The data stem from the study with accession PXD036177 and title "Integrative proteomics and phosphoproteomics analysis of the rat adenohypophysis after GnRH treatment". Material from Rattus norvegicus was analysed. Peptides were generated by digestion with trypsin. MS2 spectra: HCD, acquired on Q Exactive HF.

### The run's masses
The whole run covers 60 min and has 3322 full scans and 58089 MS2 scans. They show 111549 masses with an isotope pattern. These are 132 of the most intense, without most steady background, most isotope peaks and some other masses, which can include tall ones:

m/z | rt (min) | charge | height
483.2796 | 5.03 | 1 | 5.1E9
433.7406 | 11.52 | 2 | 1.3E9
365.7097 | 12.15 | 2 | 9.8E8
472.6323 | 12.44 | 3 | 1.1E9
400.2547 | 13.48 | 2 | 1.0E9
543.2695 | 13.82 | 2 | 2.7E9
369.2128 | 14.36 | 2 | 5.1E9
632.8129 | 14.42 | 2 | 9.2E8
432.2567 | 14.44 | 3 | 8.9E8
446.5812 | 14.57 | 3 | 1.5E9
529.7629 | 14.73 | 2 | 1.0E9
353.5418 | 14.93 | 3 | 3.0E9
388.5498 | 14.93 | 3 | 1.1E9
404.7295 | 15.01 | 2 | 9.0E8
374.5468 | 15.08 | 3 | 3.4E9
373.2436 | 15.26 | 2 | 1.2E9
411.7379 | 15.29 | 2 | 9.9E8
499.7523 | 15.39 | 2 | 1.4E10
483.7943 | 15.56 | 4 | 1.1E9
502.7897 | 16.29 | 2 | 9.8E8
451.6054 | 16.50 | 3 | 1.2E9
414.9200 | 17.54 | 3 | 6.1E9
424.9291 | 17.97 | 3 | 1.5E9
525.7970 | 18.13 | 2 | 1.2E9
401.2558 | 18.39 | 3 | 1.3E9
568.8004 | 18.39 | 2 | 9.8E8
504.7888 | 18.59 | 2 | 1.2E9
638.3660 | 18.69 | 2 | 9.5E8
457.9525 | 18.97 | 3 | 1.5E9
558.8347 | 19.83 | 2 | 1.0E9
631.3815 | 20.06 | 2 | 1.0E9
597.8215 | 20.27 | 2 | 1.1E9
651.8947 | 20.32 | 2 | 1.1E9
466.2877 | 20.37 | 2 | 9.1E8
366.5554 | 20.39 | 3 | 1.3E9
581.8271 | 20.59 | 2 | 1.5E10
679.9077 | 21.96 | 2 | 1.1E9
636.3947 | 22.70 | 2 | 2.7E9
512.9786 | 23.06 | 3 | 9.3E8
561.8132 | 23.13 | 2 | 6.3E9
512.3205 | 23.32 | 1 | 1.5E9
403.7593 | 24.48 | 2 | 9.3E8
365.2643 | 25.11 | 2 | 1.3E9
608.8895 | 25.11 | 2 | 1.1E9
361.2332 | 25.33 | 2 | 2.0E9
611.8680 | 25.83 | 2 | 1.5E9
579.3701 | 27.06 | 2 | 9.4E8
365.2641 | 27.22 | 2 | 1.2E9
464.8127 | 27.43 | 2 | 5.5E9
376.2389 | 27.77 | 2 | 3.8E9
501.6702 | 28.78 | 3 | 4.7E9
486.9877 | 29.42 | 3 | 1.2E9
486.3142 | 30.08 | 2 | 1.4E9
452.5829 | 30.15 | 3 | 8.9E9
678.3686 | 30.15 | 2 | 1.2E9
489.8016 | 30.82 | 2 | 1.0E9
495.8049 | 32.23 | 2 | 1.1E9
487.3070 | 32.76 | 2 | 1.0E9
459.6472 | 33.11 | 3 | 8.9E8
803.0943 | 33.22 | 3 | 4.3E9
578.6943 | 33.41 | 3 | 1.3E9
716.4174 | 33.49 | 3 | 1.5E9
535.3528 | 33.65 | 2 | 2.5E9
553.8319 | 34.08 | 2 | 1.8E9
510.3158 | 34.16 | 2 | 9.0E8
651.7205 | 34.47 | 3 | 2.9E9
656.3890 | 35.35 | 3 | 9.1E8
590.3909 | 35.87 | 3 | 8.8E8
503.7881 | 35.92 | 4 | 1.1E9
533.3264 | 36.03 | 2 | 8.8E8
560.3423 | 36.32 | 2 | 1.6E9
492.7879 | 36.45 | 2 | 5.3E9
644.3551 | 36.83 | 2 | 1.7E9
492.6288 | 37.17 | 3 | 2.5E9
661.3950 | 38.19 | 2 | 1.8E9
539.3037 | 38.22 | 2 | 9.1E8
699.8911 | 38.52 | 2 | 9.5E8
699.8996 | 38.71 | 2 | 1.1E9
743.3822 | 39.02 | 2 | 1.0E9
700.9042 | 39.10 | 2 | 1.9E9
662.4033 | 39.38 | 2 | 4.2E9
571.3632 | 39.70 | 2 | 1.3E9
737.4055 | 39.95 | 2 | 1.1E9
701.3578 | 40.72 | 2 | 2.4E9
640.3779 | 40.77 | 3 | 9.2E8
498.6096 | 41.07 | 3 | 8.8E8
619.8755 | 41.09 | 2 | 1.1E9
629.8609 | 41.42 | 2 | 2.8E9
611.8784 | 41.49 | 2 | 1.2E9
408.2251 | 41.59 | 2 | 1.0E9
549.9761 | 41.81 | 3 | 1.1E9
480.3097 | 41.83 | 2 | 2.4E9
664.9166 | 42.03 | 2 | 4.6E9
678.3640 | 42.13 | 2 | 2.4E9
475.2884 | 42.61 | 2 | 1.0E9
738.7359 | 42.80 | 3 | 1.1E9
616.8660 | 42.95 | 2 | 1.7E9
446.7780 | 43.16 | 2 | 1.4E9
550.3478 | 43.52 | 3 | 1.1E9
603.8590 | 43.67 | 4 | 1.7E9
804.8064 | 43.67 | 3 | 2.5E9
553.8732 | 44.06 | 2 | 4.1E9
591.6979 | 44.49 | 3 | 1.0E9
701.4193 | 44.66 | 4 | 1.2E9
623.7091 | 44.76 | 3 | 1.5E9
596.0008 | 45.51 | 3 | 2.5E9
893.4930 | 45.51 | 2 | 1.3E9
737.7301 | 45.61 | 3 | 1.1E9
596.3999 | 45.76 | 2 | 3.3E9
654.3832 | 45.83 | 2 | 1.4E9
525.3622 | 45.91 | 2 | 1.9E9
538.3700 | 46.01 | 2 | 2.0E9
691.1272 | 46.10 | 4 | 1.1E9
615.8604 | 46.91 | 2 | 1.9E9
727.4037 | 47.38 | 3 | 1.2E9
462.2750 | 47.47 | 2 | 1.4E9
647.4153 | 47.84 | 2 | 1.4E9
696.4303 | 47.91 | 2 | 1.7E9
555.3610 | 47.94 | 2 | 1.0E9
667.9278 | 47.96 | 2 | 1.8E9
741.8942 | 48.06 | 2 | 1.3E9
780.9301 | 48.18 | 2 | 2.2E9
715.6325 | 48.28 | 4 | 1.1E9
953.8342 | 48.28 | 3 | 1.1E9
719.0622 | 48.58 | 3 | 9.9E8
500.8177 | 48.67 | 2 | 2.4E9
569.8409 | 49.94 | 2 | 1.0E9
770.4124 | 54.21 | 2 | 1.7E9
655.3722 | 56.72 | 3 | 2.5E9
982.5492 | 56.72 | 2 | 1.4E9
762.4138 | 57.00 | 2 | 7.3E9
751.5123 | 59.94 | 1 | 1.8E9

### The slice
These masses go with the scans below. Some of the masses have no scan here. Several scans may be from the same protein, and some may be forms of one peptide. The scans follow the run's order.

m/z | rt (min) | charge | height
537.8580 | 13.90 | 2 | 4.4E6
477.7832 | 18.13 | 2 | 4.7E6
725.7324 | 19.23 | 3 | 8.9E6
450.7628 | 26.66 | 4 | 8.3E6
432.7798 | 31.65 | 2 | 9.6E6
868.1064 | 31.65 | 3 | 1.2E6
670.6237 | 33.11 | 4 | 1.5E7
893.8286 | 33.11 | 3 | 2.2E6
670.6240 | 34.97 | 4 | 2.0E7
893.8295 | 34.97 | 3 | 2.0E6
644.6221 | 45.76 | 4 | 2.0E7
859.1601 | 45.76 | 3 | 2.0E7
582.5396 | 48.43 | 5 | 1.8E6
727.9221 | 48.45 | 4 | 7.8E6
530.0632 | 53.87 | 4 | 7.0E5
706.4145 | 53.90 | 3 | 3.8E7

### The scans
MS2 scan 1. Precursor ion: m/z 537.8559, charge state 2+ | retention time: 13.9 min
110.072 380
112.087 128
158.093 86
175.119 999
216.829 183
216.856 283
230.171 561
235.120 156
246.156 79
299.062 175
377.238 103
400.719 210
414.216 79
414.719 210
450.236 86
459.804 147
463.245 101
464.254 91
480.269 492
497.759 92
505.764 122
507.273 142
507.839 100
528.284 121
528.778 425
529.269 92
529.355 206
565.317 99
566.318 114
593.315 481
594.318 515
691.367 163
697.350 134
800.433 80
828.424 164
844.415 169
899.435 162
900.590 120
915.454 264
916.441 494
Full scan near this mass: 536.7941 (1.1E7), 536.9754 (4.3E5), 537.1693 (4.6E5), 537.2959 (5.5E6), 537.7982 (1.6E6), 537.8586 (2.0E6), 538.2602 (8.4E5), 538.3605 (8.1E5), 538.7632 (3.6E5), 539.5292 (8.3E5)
Explained peaks: no assignments
Candidates, best first: not identified

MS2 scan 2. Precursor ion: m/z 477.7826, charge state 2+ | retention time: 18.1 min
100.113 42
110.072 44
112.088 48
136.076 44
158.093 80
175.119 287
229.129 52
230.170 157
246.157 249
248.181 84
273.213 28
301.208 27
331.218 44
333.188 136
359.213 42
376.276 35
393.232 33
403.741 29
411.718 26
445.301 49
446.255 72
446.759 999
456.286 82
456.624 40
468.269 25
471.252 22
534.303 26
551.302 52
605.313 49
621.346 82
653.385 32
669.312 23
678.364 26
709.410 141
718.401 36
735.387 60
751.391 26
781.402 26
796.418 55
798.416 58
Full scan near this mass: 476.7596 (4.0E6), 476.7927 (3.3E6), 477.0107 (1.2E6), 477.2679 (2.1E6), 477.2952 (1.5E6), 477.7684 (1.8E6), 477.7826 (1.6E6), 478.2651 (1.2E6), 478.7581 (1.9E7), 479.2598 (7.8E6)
Explained peaks:
mz,ion
175.12,y1 +R
246.16,y2 +A
709.41,b5
158.09,y1-NH3
229.13,y2-NH3
112.09,immonium R-NH3
230.17,whole tag
Candidates, best first:
- [+229.1629]-GPPLDAR | very low, 35%
- another sequence or form | medium, 65%
Source protein: Cleavage stimulation factor subunit 2 (Cstf2, A0A8J8XR33), if the peptide is right

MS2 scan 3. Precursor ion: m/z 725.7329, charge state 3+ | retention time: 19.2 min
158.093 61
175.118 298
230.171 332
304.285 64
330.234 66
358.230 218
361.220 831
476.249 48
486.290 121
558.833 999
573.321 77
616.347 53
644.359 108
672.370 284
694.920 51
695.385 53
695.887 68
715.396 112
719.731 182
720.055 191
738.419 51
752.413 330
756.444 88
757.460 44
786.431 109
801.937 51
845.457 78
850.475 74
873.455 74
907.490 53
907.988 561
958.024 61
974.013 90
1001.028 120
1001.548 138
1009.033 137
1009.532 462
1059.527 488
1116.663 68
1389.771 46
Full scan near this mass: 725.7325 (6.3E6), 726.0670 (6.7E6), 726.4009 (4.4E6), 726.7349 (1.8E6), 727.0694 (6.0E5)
Explained peaks:
mz,ion
175.12,y1 +R
361.22,y3 +VS
476.25,y4 +D
672.37,y6 +PV
1116.66,y8 +SK[+229.1629]
558.83,y8++
616.35,y9++ +D
1389.77,y11 +SA
695.39,y11++
801.94,y14++ +AAA
845.46,y15++ +S
358.23,b1 +[+229.1629]-Q
486.29,b2 +Q
573.32,b3 +S
644.36,b4 +A
715.40,b5 +A
786.43,b6 +A
873.46,b7 +S
1059.53,b9 +AD
752.41,b11++ +SK[+229.1629]
850.48,b13++ +PV
907.99,b14++ +D
1001.03,b16++ +VS
158.09,y1-NH3
330.23,a1
719.73,precursor-H2O+++
720.06,precursor-NH3+++
230.17,whole tag
695.89,y11++ isotope
Candidates, best first:
- [+229.1629]-QQSAAASADSK[+229.1629]PVDVSR | high, 99%
Source protein: Aminoacyl tRNA synthetase complex-interacting multifunctional protein 1 (Aimp1, Q4G079)

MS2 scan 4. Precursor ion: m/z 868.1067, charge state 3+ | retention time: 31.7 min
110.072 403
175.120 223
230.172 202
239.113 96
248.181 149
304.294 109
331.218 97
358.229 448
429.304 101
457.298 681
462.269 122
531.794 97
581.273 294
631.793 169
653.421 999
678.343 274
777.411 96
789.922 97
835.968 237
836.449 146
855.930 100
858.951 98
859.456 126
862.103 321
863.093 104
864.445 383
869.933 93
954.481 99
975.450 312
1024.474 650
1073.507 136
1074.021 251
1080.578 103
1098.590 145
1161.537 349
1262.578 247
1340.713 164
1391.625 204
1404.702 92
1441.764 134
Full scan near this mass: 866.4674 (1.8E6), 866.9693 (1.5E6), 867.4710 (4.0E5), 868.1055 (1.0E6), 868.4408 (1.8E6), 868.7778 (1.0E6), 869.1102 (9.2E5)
Explained peaks:
mz,ion
175.12,y1 +R
462.27,y4 +SVT
678.34,y6 +SE
777.41,y7 +V
864.45,y8 +S
1024.47,y9 +C[+57.0215]
1161.54,y10 +H
581.27,y10++
1262.58,y11 +T
631.79,y11++
1391.63,y12 +E
975.45,y18++
1073.51,y20++ +PV
358.23,b1 +[+229.1629]-Q
457.30,b2 +V
653.42,b4 +PV
1098.59,b9
1340.71,b11 +LE
1441.76,b12 +T
789.92,b13++ +H
869.93,b14++ +C[+57.0215]
1080.58,b9-H2O
954.48,b16-NH3++
429.30,a2
862.10,precursor-H2O+++
239.11,int(TH)
110.07,immonium H
230.17,whole tag
Candidates, best first:
- [+229.1629]-QVPVPSSSSLETHC[+57.0215]SVSESVTR | high, 99%
Source protein: Aminoacyl tRNA synthetase complex-interacting multifunctional protein 1 (Aimp1, Q4G079)

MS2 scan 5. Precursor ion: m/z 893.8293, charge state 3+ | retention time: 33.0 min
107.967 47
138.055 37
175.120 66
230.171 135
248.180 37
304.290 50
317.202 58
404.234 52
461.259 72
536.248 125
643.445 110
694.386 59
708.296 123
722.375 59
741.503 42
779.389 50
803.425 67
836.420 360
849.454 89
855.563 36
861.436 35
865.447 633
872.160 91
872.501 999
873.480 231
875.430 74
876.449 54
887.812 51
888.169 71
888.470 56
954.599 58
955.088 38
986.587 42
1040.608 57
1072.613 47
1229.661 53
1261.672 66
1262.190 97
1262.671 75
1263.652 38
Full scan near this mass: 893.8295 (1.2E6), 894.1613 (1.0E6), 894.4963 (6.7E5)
Explained peaks:
mz,ion
175.12,y1 +R
536.25,y4 +EMT
708.30,y6 +GD
643.45,b5++
741.50,b7++ +PV
855.56,b9++ +VE
986.59,b11++ +M[+15.9949]D
1072.61,b13++ +GD
887.81,precursor-H2O+++
230.17,whole tag
Candidates, best first:
- [+229.1629]-IK[+229.1629]VEK[+229.1629]PVVEM[+15.9949]DGDEMTR | fairly high, 90%
Source protein: Isocitrate dehydrogenase [NADP], mitochondrial (Idh2, P56574)

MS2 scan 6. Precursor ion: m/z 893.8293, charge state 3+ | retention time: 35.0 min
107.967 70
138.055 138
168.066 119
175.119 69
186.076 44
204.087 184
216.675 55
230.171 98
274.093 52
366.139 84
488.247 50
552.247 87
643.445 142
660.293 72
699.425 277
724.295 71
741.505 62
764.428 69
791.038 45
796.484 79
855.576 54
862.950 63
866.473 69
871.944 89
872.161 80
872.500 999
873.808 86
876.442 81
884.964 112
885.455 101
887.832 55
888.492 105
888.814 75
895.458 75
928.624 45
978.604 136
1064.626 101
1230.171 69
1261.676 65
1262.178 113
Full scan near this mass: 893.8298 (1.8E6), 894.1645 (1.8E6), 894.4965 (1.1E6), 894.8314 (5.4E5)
Same precursor as scan 5, but 2 min later. A modification may sit on another residue here, which would move the fragments between the two sites. Recurring here: scan 5's b5++, b7++, b9++ and y1.
Explained peaks:
mz,ion
175.12,y1 +R
552.25,y4 +EM[+15.9949]T
724.30,y6 +GD
876.44,y13++
928.62,b4
643.45,b5++ +K[+229.1629]
741.51,b7++ +PV
791.04,b8++ +V
855.58,b9++ +E
978.60,b11++ +MD
1064.63,b13++ +GD
488.25,y4-CH4SO
660.29,y6-CH4SO
872.50,precursor-CH4SO+++
887.83,precursor-H2O+++
230.17,whole tag
Candidates, best first:
- [+229.1629]-IK[+229.1629]VEK[+229.1629]PVVEMDGDEM[+15.9949]TR | high, 99%
Source protein: Isocitrate dehydrogenase [NADP], mitochondrial (Idh2, P56574)

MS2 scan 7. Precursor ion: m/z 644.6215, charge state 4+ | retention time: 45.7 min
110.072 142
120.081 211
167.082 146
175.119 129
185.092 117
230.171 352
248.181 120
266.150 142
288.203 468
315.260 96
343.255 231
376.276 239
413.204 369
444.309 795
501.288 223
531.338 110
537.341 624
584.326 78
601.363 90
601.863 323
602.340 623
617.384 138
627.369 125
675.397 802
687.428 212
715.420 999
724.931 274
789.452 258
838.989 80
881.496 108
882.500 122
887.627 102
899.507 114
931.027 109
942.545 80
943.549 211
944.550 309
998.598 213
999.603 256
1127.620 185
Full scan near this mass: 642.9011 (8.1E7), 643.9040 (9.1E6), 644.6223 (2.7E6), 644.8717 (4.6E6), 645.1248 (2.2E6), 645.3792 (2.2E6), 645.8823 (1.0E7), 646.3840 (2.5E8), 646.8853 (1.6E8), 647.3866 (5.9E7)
Explained peaks:
mz,ion
376.28,y1 +K[+229.1629]
444.31,y4++ +PGK[+229.1629]
537.34,y6++ +GE
601.86,y7++ +E
675.40,y8++ +F
724.93,y9++ +V
789.45,y10++ +E
838.99,y11++ +V
882.50,y12++ +S
931.03,y13++ +P
501.29,b3 +[+229.1629]-VGD
602.34,b4 +T
715.42,b5 +I
899.51,b7 +PS
1127.62,b9 +VE
584.33,b4-H2O
881.50,b7-H2O
687.43,a5
167.08,int(PS-H2O)
185.09,int(PS)
413.20,int(PSVE)
120.08,immonium F
230.17,whole tag
Candidates, best first:
- [+229.1629]-VGDTIPSVEVFEGEPGK[+229.1629]K[+229.1629] | high, 99%
Source protein: Peroxiredoxin-5, mitochondrial (Prdx5, Q9R063)

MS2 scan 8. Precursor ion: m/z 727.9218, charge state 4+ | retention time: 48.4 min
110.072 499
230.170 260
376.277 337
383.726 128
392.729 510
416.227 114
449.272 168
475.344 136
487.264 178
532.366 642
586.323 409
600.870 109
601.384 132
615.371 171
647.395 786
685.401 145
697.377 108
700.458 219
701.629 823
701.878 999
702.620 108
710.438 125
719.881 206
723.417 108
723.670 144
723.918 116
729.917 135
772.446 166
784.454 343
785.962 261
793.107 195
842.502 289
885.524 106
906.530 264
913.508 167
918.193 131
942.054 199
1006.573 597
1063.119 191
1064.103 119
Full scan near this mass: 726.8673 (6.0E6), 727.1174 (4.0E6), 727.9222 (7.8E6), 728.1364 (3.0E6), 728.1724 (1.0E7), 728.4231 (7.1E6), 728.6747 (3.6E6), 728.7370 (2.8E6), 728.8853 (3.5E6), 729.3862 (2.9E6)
Explained peaks:
mz,ion
376.28,y1 +K[+229.1629]
475.34,y2 +V
532.37,y3 +G
647.40,y4 +N[+0.9840]
784.45,y5 +H
392.73,y5++
449.27,y6++ +I
600.87,b6++
785.96,b9++ +QEL
842.50,b10++ +I
906.53,b11++ +Q
942.05,b12++ +A
1006.57,b13++ +E
1063.12,b14++ +I
793.11,b16+++ +HN[+0.9840]
723.42,precursor-H2O++++
723.67,precursor-NH3++++
615.37,int(K[+229.1629]QE)
110.07,immonium H
230.17,whole tag
723.92,precursor-NH3++++ isotope
Candidates, best first:
- [+229.1629]-EIEELK[+229.1629]QELIQAEIHN[+0.9840]GVK[+229.1629] | high, 99%
Source protein: Aminoacyl tRNA synthetase complex-interacting multifunctional protein 1 (Aimp1, Q4G079)

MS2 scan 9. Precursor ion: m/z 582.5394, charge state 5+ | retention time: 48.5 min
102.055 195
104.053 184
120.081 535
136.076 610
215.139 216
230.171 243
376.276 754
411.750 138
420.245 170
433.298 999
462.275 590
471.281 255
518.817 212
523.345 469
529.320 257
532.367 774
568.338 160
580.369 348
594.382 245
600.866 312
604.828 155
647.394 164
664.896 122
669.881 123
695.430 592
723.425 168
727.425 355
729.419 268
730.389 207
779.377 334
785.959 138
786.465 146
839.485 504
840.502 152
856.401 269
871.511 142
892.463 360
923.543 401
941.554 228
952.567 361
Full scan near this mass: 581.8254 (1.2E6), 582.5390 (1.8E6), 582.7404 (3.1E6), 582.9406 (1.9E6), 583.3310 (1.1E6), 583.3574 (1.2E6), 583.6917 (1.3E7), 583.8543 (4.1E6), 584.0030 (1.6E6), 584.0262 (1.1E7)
Same neutral mass as scan 8, at another charge and at about the same time. Shared peaks include scan 8's b6++, b9++, y1, y3 and y4.
Explained peaks:
mz,ion
376.28,y1 +K[+229.1629]
532.37,y3 +GV
647.39,y4 +N[+0.9840]
669.88,y10++
730.39,b4
600.87,b6++ +LK[+229.1629]
664.90,b7++ +Q
729.42,b8++ +E
785.96,b9++ +L
604.83,y9-NH3++
102.06,immonium E
230.17,whole tag
786.47,b9++ isotope
Candidates, best first:
- [+229.1629]-EIEELK[+229.1629]QELIQAEIHN[+0.9840]GVK[+229.1629] | fairly high, 90%
Source protein: Aminoacyl tRNA synthetase complex-interacting multifunctional protein 1 (Aimp1, Q4G079)

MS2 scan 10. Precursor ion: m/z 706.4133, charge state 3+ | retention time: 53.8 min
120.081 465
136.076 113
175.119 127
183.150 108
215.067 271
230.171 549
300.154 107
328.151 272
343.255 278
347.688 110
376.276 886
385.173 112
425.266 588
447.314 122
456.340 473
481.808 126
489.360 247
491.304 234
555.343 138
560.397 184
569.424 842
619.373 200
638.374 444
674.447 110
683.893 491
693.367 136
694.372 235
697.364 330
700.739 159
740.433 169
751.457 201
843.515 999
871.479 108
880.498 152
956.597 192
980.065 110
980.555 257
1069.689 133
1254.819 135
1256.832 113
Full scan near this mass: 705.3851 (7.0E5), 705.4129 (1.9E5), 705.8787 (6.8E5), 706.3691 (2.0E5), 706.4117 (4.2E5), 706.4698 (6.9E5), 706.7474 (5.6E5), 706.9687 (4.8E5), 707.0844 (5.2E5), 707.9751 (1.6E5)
Explained peaks:
mz,ion
376.28,y1 +K[+229.1629]
491.30,y2 +D
638.37,y3 +F
751.46,y4 +I
880.50,y5 +E
425.27,b3++ +[+229.1629]-FK[+229.1629]D
481.81,b4++ +I
555.34,b5++ +F
619.37,b6++ +Q
683.89,b7++ +E
740.43,b8++ +I
871.48,b10++ +FD
700.74,precursor-NH3+++
120.08,immonium F
230.17,whole tag
Candidates, best first:
- [+229.1629]-FK[+229.1629]DIFQEIFDK[+229.1629] | high, 99%
Source protein: Isocitrate dehydrogenase [NADP], mitochondrial (Idh2, P56574)

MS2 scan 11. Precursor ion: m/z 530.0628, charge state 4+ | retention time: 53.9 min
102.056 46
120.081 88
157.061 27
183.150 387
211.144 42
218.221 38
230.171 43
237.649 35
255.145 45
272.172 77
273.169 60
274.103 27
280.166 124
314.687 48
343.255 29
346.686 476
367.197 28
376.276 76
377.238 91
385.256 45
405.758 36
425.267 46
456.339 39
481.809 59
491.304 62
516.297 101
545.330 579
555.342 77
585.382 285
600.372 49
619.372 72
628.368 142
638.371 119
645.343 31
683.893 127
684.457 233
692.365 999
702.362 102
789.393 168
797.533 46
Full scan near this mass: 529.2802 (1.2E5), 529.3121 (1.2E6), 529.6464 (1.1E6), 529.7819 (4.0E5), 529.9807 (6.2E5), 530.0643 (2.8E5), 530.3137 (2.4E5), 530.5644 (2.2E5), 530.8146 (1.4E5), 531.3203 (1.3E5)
Same neutral mass as scan 10, at another charge and at about the same time. Recurring here: that scan's b3++, b4++, b5++, b6++, b7++, y1, y2 and y3.
Explained peaks:
mz,ion
376.28,y1 +K[+229.1629]
491.30,y2 +D
638.37,y3 +F
692.37,y9++
377.24,b1 +[+229.1629]-F
425.27,b3++ +K[+229.1629]D
481.81,b4++ +I
555.34,b5++ +F
619.37,b6++ +Q
683.89,b7++ +E
102.06,immonium E
120.08,immonium F
230.17,whole tag
Candidates, best first:
- [+229.1629]-FK[+229.1629]DIFQEIFDK[+229.1629] | high, 99%
Source protein: Isocitrate dehydrogenase [NADP], mitochondrial (Idh2, P56574)

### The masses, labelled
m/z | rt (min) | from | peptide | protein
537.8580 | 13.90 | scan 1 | not assigned | -
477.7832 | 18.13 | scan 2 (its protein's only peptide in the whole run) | [+229.1629]-GPPLDAR (only a guess) | Cstf2, if the peptide is right (rests on one peptide)
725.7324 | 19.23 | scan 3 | [+229.1629]-QQSAAASADSK[+229.1629]PVDVSR | Aimp1
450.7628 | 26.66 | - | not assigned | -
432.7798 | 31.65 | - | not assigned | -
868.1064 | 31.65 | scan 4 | [+229.1629]-QVPVPSSSSLETHC[+57.0215]SVSESVTR | Aimp1
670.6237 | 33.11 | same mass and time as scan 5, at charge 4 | [+229.1629]-IK[+229.1629]VEK[+229.1629]PVVEM[+15.9949]DGDEMTR | Idh2
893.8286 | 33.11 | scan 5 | [+229.1629]-IK[+229.1629]VEK[+229.1629]PVVEM[+15.9949]DGDEMTR | Idh2
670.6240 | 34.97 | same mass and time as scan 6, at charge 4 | [+229.1629]-IK[+229.1629]VEK[+229.1629]PVVEMDGDEM[+15.9949]TR | Idh2
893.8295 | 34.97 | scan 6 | [+229.1629]-IK[+229.1629]VEK[+229.1629]PVVEMDGDEM[+15.9949]TR | Idh2
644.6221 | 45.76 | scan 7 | [+229.1629]-VGDTIPSVEVFEGEPGK[+229.1629]K[+229.1629] | Prdx5
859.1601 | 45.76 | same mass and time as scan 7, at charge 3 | [+229.1629]-VGDTIPSVEVFEGEPGK[+229.1629]K[+229.1629] | Prdx5
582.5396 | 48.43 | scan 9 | [+229.1629]-EIEELK[+229.1629]QELIQAEIHN[+0.9840]GVK[+229.1629] | Aimp1
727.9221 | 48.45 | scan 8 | [+229.1629]-EIEELK[+229.1629]QELIQAEIHN[+0.9840]GVK[+229.1629] | Aimp1
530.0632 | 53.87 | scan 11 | [+229.1629]-FK[+229.1629]DIFQEIFDK[+229.1629] | Idh2
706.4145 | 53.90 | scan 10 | [+229.1629]-FK[+229.1629]DIFQEIFDK[+229.1629] | Idh2

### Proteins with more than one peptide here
- Scans 3, 4, 8 and 9: 3 peptides of Aminoacyl tRNA synthetase complex-interacting multifunctional protein 1 (Aimp1, Q4G079). These scans cover residues 73-113 and 147-163 of its 321 residues.
- Scans 5, 6, 10 and 11: 2 peptides of Isocitrate dehydrogenase [NADP], mitochondrial (Idh2, P56574). These scans cover residues 44-60 and 262-272 of its 452 residues.